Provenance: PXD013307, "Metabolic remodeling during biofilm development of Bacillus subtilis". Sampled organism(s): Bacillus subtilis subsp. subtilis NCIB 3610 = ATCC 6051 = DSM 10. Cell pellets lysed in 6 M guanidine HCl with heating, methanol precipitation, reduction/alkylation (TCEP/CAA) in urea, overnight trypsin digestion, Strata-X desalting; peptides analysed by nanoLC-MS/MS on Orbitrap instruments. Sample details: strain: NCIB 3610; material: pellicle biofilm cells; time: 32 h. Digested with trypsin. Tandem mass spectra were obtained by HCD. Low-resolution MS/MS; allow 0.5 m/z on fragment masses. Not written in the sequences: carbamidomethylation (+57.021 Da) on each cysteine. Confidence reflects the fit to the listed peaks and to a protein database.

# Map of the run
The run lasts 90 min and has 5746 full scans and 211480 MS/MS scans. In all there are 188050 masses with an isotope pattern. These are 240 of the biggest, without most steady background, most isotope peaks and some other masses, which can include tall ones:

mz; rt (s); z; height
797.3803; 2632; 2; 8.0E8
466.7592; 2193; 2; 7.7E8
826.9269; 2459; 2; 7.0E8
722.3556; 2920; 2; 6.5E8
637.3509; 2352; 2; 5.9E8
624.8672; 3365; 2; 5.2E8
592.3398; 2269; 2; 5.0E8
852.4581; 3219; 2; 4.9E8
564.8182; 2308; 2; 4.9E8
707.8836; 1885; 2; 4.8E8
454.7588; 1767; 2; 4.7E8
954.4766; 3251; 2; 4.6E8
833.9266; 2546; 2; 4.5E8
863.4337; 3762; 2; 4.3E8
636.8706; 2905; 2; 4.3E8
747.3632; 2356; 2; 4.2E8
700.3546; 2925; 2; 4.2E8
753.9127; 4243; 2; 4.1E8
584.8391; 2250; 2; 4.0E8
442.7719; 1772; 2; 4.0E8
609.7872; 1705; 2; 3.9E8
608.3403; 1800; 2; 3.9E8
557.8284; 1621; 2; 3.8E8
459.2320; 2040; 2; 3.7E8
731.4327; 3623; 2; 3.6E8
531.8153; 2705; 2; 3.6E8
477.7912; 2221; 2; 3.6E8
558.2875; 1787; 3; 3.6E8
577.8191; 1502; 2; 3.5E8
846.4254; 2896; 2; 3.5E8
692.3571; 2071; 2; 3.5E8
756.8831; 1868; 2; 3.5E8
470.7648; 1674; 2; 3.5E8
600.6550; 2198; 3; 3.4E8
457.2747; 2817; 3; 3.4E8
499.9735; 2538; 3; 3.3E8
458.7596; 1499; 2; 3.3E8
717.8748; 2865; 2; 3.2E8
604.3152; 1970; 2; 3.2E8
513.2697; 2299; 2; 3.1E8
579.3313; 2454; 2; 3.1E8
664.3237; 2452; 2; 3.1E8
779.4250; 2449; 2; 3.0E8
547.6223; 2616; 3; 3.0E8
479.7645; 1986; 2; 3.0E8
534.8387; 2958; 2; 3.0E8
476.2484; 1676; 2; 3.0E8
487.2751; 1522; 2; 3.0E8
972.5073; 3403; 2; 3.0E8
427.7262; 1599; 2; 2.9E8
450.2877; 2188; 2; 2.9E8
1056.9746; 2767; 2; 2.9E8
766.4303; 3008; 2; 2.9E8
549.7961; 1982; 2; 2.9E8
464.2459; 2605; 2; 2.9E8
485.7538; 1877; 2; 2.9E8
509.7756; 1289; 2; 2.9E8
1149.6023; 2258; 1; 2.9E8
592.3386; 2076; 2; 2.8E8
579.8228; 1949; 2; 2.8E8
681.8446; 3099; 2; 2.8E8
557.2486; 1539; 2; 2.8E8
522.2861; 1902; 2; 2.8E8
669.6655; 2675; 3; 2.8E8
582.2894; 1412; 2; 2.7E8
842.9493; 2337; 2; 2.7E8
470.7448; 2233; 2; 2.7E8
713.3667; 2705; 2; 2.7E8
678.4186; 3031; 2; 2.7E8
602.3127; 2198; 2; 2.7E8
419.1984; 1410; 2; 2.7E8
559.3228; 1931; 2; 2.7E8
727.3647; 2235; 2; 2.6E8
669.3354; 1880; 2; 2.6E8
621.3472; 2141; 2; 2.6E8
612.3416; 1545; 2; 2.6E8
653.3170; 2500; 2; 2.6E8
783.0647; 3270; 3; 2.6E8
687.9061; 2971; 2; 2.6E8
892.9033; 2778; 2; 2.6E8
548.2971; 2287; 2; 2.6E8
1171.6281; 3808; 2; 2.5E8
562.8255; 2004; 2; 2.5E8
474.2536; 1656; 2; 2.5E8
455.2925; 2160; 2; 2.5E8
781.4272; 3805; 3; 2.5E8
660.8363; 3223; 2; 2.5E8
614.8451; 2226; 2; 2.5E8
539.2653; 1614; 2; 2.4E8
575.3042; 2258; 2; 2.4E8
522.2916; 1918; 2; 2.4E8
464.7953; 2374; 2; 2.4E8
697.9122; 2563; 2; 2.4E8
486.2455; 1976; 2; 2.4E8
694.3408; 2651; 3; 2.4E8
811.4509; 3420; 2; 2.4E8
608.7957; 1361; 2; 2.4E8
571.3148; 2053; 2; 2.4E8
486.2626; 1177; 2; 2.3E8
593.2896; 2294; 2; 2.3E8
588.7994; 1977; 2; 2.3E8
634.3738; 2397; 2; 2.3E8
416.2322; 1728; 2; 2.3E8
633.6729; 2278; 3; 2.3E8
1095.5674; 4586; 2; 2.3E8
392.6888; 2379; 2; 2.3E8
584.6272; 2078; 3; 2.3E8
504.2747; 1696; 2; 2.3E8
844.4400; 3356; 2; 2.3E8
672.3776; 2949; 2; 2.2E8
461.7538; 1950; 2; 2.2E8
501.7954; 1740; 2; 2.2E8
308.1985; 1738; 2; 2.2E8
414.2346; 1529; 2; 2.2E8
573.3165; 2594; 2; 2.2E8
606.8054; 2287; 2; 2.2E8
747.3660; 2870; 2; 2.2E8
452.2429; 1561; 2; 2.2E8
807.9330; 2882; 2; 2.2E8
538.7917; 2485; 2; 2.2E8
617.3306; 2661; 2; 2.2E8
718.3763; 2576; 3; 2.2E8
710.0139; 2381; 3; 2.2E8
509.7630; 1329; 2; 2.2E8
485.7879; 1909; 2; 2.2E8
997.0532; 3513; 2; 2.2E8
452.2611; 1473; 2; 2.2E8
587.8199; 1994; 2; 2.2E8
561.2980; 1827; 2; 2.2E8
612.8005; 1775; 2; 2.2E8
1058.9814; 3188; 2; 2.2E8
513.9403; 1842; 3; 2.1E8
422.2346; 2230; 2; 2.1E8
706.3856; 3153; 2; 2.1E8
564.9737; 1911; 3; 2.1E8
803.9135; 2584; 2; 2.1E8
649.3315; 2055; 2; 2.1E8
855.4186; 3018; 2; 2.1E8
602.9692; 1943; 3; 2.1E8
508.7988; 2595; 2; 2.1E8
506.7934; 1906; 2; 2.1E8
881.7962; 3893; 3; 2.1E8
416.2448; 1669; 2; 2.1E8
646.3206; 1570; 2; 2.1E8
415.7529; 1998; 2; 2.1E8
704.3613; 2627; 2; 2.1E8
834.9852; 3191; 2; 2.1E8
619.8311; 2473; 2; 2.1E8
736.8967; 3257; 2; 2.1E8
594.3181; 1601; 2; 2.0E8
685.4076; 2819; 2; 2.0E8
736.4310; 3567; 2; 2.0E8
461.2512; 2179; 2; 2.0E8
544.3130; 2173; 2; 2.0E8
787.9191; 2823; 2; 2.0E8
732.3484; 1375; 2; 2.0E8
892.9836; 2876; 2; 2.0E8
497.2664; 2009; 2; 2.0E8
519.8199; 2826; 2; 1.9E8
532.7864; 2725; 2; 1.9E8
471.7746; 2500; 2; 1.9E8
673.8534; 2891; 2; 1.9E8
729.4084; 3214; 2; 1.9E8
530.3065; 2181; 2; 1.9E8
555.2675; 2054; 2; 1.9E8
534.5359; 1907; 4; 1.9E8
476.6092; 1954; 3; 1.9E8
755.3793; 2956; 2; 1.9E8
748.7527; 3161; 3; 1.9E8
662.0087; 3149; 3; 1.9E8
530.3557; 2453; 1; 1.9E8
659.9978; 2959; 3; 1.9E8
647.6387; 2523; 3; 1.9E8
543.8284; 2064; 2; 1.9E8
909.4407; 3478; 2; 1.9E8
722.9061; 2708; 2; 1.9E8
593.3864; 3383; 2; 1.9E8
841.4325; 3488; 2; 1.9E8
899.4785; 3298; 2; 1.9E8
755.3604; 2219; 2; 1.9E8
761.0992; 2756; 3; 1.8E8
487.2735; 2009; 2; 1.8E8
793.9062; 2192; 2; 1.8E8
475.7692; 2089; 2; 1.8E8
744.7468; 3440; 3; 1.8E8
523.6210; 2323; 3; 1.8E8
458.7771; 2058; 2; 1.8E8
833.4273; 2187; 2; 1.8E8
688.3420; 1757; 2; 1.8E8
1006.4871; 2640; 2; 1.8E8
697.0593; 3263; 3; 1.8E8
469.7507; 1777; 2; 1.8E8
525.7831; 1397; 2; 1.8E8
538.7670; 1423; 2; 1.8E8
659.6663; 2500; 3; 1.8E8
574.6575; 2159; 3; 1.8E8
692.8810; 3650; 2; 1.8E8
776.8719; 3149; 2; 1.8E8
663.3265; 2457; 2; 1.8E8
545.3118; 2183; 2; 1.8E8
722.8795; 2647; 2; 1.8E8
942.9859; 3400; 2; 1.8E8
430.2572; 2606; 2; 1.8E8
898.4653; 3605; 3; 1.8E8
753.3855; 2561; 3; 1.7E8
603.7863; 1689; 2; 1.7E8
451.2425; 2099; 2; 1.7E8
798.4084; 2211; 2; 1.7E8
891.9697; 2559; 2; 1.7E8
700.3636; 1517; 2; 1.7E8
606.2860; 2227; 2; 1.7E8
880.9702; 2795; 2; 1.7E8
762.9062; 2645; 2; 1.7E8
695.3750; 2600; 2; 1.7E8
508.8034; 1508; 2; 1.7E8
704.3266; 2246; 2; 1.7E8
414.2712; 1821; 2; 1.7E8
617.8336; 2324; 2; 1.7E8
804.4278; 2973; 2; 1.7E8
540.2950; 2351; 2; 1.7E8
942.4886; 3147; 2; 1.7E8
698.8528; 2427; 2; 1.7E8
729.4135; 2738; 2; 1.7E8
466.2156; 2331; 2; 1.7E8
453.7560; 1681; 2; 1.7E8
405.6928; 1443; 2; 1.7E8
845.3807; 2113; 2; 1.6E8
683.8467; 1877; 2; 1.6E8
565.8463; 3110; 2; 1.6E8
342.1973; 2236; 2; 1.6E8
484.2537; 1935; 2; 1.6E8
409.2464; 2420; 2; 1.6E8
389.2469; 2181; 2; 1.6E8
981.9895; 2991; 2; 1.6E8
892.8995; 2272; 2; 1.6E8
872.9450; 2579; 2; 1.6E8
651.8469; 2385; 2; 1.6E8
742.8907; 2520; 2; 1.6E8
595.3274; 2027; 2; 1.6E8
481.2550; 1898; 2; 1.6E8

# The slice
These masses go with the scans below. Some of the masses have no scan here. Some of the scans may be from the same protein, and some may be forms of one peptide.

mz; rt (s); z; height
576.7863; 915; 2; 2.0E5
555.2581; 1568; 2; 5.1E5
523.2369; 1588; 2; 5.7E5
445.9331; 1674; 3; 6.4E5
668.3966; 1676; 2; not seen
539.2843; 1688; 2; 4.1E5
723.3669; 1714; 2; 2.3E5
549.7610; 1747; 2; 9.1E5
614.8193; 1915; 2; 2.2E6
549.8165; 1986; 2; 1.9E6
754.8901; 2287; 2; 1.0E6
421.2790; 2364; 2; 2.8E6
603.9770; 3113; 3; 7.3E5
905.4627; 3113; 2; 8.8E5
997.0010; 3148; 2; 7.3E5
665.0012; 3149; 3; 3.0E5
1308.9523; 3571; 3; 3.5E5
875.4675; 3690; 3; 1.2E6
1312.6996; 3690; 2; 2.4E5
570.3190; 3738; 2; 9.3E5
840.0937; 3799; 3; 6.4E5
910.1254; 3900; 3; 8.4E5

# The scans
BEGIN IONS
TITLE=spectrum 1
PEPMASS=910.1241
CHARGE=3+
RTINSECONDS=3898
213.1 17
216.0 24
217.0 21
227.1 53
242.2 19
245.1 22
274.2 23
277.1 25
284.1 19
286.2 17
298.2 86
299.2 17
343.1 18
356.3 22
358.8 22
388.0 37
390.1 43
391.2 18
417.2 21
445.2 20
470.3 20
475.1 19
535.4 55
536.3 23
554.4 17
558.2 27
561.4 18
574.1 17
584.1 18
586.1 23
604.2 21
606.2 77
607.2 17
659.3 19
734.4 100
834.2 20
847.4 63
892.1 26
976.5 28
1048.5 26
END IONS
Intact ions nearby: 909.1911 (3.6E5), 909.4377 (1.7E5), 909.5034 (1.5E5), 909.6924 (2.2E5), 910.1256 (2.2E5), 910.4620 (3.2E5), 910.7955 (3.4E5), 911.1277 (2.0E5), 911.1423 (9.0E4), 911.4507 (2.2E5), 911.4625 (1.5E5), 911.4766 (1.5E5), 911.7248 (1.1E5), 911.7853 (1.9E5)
Assignments: 274.2 = y(2), 388.0 = y(3), 535.4 = y(4), 606.2 = y(5), 734.4 = y(6), 847.4 = y(7), 976.5 = y(8), 298.2 = b(3), 445.2 = b(4), 834.2 = b(7), 1048.5 = b(9), 417.2 = a(4), 536.3 = y(4) M+1, 607.2 = y(5) M+1
Putative peptide: AILFPEYITPEESDFELQAFNVR
Certainty: 99%
From: Ribosome-associated protein quality control protein P2 (rqcP2, P71020)

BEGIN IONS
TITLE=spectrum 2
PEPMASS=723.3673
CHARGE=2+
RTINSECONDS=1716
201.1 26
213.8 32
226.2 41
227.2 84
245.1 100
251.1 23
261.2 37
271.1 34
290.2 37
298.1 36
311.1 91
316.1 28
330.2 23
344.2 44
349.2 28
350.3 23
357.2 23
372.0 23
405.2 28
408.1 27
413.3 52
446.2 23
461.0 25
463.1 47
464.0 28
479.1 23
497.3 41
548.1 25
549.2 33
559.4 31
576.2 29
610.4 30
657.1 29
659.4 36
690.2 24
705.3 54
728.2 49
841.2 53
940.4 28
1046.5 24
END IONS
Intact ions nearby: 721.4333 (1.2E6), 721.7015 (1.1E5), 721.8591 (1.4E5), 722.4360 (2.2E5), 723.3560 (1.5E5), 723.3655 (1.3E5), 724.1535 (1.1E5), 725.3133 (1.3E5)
Assignments: 261.2 = y(2), 690.2 = y(6), 1046.5 = y(9), 271.1 = b(3), 372.0 = a(4) or y(3)-NH3
Putative peptide: GNVEELNSTLQNK
Certainty: 90%
From: Methyl-accepting chemotaxis protein TlpB (tlpB, P39217)

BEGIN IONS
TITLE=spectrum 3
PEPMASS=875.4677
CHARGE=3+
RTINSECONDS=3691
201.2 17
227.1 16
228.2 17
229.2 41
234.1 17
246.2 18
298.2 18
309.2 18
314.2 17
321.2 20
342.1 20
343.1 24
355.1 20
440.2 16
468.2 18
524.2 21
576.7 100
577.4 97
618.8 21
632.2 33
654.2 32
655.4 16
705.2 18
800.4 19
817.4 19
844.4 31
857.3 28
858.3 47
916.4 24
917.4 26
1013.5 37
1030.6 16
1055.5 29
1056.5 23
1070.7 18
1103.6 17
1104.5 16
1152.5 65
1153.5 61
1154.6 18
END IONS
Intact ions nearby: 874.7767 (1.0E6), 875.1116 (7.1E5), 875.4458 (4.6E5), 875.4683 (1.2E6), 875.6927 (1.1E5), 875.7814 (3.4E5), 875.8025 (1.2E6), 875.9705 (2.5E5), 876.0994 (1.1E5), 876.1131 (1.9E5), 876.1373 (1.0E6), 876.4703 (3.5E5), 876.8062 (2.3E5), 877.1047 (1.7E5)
Assignments: 234.1 = y(2), 321.2 = y(3), 844.4 = y(8), 1055.5 = y(10), 1152.5 = y(11), 576.7 = y(11)++, 654.2 = b(6), 817.4 = b(7), 916.4 = b(8), 524.2 = b(5)-NH3, 1030.6 = b(20)-H2O++, 655.4 = b(6) M+1, 1056.5 = y(10) M+1
Putative peptide: TPIDNLYVLTSGPTPPNPAELLSSK
Certainty: 90%
From: Putative tyrosine-protein kinase YveL (yveL, P71051)

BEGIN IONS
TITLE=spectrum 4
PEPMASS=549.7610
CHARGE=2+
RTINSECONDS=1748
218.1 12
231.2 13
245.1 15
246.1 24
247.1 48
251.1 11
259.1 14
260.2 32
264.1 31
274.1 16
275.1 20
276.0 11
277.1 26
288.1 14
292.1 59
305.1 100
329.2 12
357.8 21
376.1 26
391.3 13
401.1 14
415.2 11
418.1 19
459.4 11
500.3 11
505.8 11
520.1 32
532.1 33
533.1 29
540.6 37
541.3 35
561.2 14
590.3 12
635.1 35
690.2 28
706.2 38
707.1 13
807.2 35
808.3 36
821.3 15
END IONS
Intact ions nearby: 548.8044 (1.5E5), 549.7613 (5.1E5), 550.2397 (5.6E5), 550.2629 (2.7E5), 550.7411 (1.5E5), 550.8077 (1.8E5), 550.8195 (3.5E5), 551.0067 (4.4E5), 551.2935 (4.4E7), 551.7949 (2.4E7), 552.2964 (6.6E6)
Assignments: 260.2 = y(2), 391.3 = y(3), 520.1 = y(4), 635.1 = y(5), 706.2 = y(6), 807.2 = y(7), 292.1 = b(2), 274.1 = b(2)-H2O, 275.1 = b(2)-NH3, 376.1 = b(3)-NH3, 561.2 = b(5)-H2O, 690.2 = b(6)-H2O, 821.3 = b(7)-H2O, 264.1 = a(2), 540.6 = parent-H2O++, 707.1 = y(6) M+1
Putative peptide: QYTADEMLK
Certainty: 99%
From: Uncharacterized protein (zpaG, S5DQ09)

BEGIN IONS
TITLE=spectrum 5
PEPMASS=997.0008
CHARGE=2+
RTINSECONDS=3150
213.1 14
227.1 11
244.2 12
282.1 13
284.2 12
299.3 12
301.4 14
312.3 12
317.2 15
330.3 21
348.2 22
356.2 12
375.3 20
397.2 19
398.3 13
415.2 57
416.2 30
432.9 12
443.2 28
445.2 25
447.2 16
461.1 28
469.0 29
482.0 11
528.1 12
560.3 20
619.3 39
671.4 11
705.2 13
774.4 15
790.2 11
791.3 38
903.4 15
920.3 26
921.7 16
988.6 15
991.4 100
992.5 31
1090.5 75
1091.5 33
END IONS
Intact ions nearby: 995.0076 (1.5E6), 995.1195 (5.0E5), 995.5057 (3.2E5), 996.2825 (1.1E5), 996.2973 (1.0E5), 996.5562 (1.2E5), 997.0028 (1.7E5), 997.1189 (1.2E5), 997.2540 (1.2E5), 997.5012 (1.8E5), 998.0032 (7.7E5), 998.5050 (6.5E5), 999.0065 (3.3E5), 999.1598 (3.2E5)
Assignments: 375.3 = y(3), 619.3 = y(5), 791.3 = y(7), 920.3 = y(8), 991.4 = y(9), 1090.5 = y(10), 443.2 = b(4), 790.2 = b(7), 903.4 = b(8), 415.2 = a(4), 992.5 = y(9) M+1, 1091.5 = y(10) M+1
Putative peptide: VVEDPSYIVAEGDMLSIR
Certainty: 90%
From: Ribosome-associated protein quality control protein P2 (rqcP2, P71020)

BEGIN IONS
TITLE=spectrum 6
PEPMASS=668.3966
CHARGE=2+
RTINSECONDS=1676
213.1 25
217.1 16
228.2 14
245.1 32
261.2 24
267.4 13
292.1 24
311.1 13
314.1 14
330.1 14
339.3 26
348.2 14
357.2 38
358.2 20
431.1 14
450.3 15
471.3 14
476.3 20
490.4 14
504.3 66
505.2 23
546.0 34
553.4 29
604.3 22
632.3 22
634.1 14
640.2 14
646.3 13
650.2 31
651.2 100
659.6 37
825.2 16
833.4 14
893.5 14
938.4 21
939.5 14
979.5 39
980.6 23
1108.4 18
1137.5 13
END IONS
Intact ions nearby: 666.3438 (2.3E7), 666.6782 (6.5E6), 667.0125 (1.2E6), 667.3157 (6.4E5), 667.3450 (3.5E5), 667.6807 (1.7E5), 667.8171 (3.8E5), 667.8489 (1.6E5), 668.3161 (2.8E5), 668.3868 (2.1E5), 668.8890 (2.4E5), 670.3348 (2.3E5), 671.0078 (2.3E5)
Assignments: 261.2 = y(2), 825.2 = b(8), 938.4 = y(8) or b(9), 659.6 = parent-H2O++
Putative peptide: RGLAQISVLHNK
Certainty: 90%
From: Putative tyrosine-protein kinase YveL (yveL, P71051)

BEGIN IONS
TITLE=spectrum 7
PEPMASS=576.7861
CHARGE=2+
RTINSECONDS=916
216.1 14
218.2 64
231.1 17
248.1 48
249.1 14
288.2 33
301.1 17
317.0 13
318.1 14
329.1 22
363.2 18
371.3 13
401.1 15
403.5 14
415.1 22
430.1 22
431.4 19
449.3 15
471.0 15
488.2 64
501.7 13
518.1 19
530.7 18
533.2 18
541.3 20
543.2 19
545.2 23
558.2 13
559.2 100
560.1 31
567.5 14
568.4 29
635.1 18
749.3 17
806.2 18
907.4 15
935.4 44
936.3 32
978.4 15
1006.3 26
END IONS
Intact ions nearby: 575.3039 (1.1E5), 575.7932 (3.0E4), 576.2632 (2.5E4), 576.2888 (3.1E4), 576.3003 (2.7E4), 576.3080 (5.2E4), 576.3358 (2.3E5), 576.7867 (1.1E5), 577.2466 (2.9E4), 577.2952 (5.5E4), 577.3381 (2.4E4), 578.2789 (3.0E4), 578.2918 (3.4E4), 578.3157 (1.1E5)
Assignments: 218.2 = y(2), 635.1 = b(5), 318.1 = b(5)++, 749.3 = b(6), 806.2 = b(7), 403.5 = b(7)++, 935.4 = b(8), 1006.3 = b(9), 329.1 = y(3)-H2O, 907.4 = a(8), 518.1 = y(5) or b(4)-H2O, 978.4 = a(9) or y(9)-H2O, 936.3 = b(8) M+1
Putative peptide: RYESVNGEAK
Certainty: 99%
From: Uncharacterized protein (zpaG, S5DQ09)

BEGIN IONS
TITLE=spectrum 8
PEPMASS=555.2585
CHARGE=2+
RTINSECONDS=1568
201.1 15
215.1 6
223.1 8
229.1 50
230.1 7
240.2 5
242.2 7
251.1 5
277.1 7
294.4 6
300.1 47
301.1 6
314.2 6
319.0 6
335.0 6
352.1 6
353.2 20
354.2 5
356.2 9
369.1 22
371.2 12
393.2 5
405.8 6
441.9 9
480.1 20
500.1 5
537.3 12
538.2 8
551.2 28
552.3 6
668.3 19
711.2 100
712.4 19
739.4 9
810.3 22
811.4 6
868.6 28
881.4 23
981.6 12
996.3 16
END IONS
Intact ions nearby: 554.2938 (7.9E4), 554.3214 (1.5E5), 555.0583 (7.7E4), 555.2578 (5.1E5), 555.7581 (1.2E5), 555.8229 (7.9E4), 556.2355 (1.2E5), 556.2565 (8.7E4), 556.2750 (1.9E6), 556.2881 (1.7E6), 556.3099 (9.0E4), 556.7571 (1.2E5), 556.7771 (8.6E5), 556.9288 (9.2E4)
Assignments: 393.2 = y(3), 480.1 = y(4), 551.2 = y(5), 711.2 = y(6), 356.2 = y(6)++, 810.3 = y(7), 405.8 = y(7)++, 881.4 = y(8), 996.3 = y(9), 229.1 = b(2), 300.1 = b(3), 201.1 = a(2), 371.2 = a(4), 552.3 = y(5) M+1, 712.4 = y(6) M+1, 811.4 = y(7) M+1
Putative peptide: LDAVCASMSR
Certainty: 99%
From: Ribosome-associated protein quality control protein P2 (rqcP2, P71020)

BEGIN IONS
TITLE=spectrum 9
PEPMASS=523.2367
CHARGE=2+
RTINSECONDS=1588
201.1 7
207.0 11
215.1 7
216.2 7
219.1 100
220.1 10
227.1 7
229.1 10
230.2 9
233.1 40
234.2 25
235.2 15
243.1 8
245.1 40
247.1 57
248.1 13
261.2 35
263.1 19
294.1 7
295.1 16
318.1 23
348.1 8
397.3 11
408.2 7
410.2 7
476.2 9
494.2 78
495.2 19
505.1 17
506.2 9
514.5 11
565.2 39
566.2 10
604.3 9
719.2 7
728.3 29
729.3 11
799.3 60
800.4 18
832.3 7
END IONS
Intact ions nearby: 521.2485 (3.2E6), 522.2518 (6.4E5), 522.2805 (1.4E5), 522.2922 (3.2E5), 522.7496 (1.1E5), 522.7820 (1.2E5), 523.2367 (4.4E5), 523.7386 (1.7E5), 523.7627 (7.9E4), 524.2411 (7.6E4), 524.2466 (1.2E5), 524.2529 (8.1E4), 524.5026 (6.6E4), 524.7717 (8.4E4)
Assignments: 397.3 = y(3), 494.2 = y(4), 565.2 = y(5), 728.3 = y(6), 799.3 = y(7), 247.1 = b(2), 318.1 = b(3), 216.2 = y(2)-H2O, 476.2 = y(4)-H2O, 229.1 = b(2)-H2O, 219.1 = a(2), 514.5 = parent-H2O++, 495.2 = y(4) M+1, 566.2 = y(5) M+1, 729.3 = y(6) M+1, 800.4 = y(7) M+1
Putative peptide: DMAYAPYSK
Certainty: 99%
From: Cytidine deaminase (cdd, P19079)

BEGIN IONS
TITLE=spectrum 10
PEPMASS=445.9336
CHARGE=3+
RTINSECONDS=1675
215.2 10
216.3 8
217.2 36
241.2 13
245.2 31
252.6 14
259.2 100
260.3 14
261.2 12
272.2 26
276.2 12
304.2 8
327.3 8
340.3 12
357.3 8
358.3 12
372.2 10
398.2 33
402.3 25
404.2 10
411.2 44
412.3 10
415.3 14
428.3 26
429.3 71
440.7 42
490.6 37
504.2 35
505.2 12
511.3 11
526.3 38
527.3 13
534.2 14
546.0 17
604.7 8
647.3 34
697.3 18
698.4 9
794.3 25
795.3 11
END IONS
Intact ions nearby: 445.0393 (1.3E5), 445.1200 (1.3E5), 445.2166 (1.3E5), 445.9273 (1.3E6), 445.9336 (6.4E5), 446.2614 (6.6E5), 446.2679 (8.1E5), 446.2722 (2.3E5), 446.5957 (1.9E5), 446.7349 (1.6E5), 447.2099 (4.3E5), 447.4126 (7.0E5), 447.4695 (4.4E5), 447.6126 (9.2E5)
Assignments: 511.3 = y(4), 697.3 = y(6), 327.3 = b(3), 526.3 = b(5), 404.2 = b(8)-H2O++, 398.2 = y(3) or b(4), 527.3 = b(5) M+1, 698.4 = y(6) M+1
Putative peptide: RGLAQISVLHNK
Certainty: 99%
From: Putative tyrosine-protein kinase YveL (yveL, P71051)

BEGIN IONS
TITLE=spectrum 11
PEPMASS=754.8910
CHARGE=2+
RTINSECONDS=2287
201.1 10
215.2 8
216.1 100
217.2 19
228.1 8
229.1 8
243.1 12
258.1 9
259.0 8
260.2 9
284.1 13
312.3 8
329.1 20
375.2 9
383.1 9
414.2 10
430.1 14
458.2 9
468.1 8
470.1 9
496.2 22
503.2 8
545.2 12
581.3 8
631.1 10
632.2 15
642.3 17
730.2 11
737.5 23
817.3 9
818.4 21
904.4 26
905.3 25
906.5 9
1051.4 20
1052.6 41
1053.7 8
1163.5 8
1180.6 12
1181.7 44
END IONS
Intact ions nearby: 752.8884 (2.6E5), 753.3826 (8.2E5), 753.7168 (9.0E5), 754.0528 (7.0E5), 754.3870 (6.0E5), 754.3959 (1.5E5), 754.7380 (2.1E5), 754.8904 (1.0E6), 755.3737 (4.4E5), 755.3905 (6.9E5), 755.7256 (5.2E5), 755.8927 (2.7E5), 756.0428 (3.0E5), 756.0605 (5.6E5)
Assignments: 503.2 = y(4), 631.1 = y(5), 730.2 = y(6), 817.3 = y(7), 904.4 = y(8), 1051.4 = y(9), 1180.6 = y(10), 216.1 = b(2), 329.1 = b(3), 458.2 = b(4), 1163.5 = y(10)-NH3, 312.3 = b(3)-NH3, 430.1 = a(4)
Putative peptide: TNIEFSSVQTNLR
Certainty: 99%
From: Putative tyrosine-protein kinase YveL (yveL, P71051)

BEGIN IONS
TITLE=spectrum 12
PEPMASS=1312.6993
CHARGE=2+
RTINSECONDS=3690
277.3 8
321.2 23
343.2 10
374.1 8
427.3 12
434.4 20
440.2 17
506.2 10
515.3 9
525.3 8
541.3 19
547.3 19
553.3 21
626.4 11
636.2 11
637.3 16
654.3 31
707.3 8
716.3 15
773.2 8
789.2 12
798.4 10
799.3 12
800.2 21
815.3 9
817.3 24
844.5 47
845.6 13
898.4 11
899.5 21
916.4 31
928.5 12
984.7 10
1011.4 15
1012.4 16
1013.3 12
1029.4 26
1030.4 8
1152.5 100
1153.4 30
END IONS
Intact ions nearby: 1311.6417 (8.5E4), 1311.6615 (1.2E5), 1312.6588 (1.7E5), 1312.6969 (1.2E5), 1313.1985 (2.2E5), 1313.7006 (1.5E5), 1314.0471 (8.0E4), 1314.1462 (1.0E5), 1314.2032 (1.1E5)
The same neutral mass as scan 3, in a different charge state and at about the same time. Shared peaks include that scan's b(6), b(7), b(8), y(3), y(8) and y(11).
Assignments: 321.2 = y(3), 434.4 = y(4), 547.3 = y(5), 844.5 = y(8), 1152.5 = y(11), 798.4 = y(16)++, 427.3 = b(4), 541.3 = b(5), 654.3 = b(6), 817.3 = b(7), 916.4 = b(8), 1029.4 = b(9), 636.2 = b(6)-H2O, 637.3 = b(6)-NH3, 799.3 = b(7)-H2O, 800.2 = b(7)-NH3, 898.4 = b(8)-H2O, 899.5 = b(8)-NH3, 1011.4 = b(9)-H2O, 1012.4 = b(9)-NH3, 626.4 = a(6), 845.6 = y(8) M+1, 1013.3 = b(9)-NH3 M+1, 1030.4 = b(9) M+1, 1153.4 = y(11) M+1
Putative peptide: TPIDNLYVLTSGPTPPNPAELLSSK
Certainty: 90%
From: Putative tyrosine-protein kinase YveL (yveL, P71051)

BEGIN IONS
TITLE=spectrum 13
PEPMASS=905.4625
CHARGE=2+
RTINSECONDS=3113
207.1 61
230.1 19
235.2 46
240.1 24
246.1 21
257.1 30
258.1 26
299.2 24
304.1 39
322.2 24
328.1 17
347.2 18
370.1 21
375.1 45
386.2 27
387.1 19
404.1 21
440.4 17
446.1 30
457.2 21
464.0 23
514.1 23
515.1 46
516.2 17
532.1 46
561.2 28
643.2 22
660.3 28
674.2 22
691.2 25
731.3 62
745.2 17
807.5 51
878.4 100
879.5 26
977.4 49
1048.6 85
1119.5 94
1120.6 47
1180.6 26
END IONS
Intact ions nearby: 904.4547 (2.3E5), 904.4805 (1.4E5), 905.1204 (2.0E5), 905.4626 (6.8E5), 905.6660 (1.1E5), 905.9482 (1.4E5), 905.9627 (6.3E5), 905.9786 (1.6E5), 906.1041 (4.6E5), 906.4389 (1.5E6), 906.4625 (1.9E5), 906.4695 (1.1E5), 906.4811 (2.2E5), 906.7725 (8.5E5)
Assignments: 404.1 = y(3), 532.1 = y(4), 660.3 = y(5), 731.3 = y(6), 878.4 = y(7), 977.4 = y(8), 1048.6 = y(9), 1119.5 = y(10), 235.2 = b(2), 322.2 = b(3), 464.0 = b(5), 691.2 = b(7), 386.2 = y(3)-H2O, 514.1 = y(4)-H2O, 643.2 = y(5)-NH3, 304.1 = b(3)-H2O, 375.1 = b(4)-H2O, 446.1 = b(5)-H2O, 561.2 = b(6)-NH3, 674.2 = b(7)-NH3, 207.1 = a(2), 745.2 = y(14)++ or b(8)-NH3, 879.5 = y(7) M+1, 1120.6 = y(10) M+1
Putative peptide: SFSAANLAAVFAQQQEK
Certainty: 99%
From: Putative tyrosine-protein kinase YveL (yveL, P71051)

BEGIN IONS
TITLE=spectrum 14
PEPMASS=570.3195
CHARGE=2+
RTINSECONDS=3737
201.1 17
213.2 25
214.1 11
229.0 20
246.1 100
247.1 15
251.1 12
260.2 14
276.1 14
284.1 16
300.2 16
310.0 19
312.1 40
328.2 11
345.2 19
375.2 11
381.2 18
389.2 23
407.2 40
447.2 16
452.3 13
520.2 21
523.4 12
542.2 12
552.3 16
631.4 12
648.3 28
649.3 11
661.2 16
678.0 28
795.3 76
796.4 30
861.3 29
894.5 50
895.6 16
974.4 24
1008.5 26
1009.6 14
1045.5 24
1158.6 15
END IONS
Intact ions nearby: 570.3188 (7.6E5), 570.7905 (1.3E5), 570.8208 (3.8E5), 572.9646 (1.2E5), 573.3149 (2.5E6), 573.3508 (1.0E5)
Assignments: 260.2 = y(2), 407.2 = y(3), 520.2 = y(4), 648.3 = y(5), 795.3 = y(6), 894.5 = y(7), 1008.5 = y(8), 246.1 = b(2), 345.2 = b(3), 389.2 = y(3)-H2O, 229.0 = b(2)-NH3, 649.3 = y(5) M+1, 796.4 = y(6) M+1, 895.6 = y(7) M+1, 1009.6 = y(8) M+1
Putative peptide: MNVFQLFIK
Certainty: 99%
From: Uncharacterized protein YqgB (yqgB, P54485)

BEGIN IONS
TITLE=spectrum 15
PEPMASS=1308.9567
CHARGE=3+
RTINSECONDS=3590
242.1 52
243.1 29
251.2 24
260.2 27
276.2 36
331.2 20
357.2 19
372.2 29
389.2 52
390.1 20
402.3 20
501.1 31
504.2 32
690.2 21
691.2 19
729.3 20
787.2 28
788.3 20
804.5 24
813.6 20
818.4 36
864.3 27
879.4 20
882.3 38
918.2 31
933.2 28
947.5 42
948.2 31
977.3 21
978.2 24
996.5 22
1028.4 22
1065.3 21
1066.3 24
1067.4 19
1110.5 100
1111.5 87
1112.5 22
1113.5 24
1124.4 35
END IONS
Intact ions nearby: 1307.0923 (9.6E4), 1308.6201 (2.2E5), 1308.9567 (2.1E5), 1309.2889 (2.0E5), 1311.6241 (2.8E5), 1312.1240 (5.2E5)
Assignments: no assignments
Putative peptide: unidentified

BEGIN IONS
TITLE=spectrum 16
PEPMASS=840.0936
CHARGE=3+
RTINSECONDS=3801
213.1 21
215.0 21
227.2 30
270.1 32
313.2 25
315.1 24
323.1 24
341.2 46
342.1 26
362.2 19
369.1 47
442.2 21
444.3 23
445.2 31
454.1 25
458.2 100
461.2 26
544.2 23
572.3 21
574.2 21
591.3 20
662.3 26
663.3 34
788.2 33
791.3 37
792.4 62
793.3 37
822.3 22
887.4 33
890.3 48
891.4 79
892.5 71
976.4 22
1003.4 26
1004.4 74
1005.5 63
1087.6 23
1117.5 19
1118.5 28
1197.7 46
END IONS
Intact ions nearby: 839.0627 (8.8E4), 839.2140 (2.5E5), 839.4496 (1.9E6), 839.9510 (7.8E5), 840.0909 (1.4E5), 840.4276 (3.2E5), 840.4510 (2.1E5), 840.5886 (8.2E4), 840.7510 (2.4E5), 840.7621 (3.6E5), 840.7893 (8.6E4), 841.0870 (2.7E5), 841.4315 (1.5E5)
Assignments: no assignments
Putative peptide: no confident match

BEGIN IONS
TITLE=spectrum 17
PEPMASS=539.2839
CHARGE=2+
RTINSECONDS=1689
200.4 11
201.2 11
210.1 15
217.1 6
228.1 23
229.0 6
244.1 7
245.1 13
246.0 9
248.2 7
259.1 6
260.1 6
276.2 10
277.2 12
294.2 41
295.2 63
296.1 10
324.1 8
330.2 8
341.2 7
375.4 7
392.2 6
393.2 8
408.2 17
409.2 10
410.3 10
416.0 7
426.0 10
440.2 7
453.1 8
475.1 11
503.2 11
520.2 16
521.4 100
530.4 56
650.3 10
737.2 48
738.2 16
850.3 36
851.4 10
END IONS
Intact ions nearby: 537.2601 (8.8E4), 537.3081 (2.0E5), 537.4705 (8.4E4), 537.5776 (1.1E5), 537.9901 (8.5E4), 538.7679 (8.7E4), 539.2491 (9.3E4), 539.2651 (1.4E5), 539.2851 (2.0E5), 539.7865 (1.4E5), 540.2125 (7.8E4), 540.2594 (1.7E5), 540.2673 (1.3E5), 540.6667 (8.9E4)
Assignments: 248.2 = y(2), 408.2 = y(3), 521.4 = y(4), 650.3 = y(5), 737.2 = y(6), 850.3 = y(7), 475.1 = y(8)++, 228.1 = b(2), 341.2 = b(3), 210.1 = b(2)-H2O, 324.1 = b(3)-NH3, 410.3 = b(4)-H2O, 530.4 = parent-H2O++, 738.2 = y(6) M+1, 851.4 = y(7) M+1
Putative peptide: QVISELCTK
Certainty: 99%
From: Cytidine deaminase (cdd, P19079)

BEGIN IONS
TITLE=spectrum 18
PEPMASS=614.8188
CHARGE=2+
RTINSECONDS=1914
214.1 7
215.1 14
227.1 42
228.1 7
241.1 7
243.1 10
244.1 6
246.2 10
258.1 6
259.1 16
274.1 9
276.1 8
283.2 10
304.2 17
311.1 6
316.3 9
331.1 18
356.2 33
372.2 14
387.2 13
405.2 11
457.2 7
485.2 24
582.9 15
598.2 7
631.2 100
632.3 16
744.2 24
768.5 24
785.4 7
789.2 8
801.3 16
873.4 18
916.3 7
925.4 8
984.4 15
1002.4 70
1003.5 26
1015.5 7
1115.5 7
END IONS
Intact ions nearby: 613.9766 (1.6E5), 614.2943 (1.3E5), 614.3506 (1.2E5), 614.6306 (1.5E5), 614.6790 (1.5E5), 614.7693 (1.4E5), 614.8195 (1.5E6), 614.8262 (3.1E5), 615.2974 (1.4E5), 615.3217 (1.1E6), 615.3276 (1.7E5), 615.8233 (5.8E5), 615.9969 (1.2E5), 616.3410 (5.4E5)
Assignments: 276.1 = y(2), 405.2 = y(3), 631.2 = y(5), 316.3 = y(5)++, 744.2 = y(6), 873.4 = y(7), 1002.4 = y(8), 1115.5 = y(9), 227.1 = b(2), 356.2 = b(3), 485.2 = b(4), 598.2 = b(5), 258.1 = y(2)-H2O, 259.1 = y(2)-NH3, 387.2 = y(3)-H2O, 984.4 = y(8)-H2O, 457.2 = a(4), 925.4 = a(8), 632.3 = y(5) M+1, 1003.5 = y(8) M+1
Putative peptide: LIEELPEEEK
Certainty: 99%
From: Uncharacterized protein (zpaG, S5DQ09)

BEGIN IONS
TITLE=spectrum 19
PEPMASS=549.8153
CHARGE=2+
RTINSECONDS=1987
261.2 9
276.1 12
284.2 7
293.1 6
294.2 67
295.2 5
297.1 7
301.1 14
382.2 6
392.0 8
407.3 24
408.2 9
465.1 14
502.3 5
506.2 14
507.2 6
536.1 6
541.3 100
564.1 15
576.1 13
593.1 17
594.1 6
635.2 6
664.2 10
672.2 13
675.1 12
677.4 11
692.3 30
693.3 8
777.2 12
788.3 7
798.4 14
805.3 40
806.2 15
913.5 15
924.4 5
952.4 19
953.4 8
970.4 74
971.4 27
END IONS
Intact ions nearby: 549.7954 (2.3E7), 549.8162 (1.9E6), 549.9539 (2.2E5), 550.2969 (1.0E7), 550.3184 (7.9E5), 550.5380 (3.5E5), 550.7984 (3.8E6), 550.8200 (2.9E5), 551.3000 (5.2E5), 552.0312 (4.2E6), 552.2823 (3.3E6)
Assignments: 564.1 = y(4), 692.3 = y(5), 805.3 = y(6), 294.2 = b(2), 407.3 = b(3), 664.2 = b(5), 924.4 = b(7), 788.3 = y(6)-NH3, 276.1 = b(2)-H2O, 408.2 = b(3) M+1, 693.3 = y(5) M+1, 806.2 = y(6) M+1
Putative peptide: HRLKEM[Oxidation]IR
Certainty: 85%
Other contenders: QNAIGILQNK - 10%

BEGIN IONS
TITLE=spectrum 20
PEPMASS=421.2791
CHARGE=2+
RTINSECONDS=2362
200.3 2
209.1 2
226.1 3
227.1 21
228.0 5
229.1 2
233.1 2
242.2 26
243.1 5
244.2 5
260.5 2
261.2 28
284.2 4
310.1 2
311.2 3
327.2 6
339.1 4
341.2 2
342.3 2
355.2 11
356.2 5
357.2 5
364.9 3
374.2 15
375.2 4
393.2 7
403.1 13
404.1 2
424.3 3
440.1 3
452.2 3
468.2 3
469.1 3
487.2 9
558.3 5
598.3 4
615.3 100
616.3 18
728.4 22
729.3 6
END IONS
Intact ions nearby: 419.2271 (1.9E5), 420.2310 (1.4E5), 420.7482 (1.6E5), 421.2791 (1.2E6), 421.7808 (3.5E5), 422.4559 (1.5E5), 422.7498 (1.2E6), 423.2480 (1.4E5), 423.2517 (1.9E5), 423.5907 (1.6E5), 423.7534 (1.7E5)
Assignments: 261.2 = y(2), 374.2 = y(3), 487.2 = y(4), 558.3 = y(5), 615.3 = y(6), 728.4 = y(7), 227.1 = b(2), 284.2 = b(3), 355.2 = b(4), 468.2 = b(5), 357.2 = y(3)-NH3, 598.3 = y(6)-NH3, 209.1 = b(2)-H2O, 327.2 = a(4), 375.2 = y(3) M+1, 616.3 = y(6) M+1, 729.3 = y(7) M+1
Putative peptide: LLGALLNK
Certainty: 99%
From: Putative tyrosine-protein kinase YveL (yveL, P71051)

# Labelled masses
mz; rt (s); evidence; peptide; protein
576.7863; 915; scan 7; RYESVNGEAK; zpaG
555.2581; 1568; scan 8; LDAVCASMSR; rqcP2
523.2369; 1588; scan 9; DMAYAPYSK; cdd
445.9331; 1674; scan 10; RGLAQISVLHNK; yveL
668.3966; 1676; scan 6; RGLAQISVLHNK; yveL
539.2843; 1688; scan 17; QVISELCTK; cdd
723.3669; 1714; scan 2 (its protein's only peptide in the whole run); GNVEELNSTLQNK; tlpB (rests on one peptide)
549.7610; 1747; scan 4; QYTADEMLK; zpaG
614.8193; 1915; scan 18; LIEELPEEEK; zpaG
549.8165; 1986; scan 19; HRLKEM[Oxidation]IR; -
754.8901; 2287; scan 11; TNIEFSSVQTNLR; yveL
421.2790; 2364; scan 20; LLGALLNK; yveL
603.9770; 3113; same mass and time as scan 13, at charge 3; SFSAANLAAVFAQQQEK; yveL
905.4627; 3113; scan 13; SFSAANLAAVFAQQQEK; yveL
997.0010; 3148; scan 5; VVEDPSYIVAEGDMLSIR; rqcP2
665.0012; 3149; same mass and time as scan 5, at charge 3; VVEDPSYIVAEGDMLSIR; rqcP2
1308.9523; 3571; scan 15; no label; -
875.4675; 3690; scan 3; TPIDNLYVLTSGPTPPNPAELLSSK; yveL
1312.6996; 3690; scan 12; TPIDNLYVLTSGPTPPNPAELLSSK; yveL
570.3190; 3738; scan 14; MNVFQLFIK; yqgB
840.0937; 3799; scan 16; no label; -
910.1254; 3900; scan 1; AILFPEYITPEESDFELQAFNVR; rqcP2

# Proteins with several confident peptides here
- Scans 1, 5 and 8: 3 peptides of Ribosome-associated protein quality control protein P2 (rqcP2, P71020). These scans cover residues 71-93, 183-192 and 213-230 of its 257 residues.
- Scans 3, 6, 10, 11, 12, 13 and 20: 5 peptides of Putative tyrosine-protein kinase YveL (yveL, P71051). These scans cover residues 10-21, 33-45, 59-75, 118-142 and 209-216 of its 227 residues.
- Scans 4, 7 and 18: 3 peptides of Uncharacterized protein (zpaG, S5DQ09). These scans cover residues 45-63 and 82-91 of its 91 residues.
- Scans 9 and 17: 2 peptides of Cytidine deaminase (cdd, P19079). These scans cover residues 15-23 and 91-99 of its 136 residues.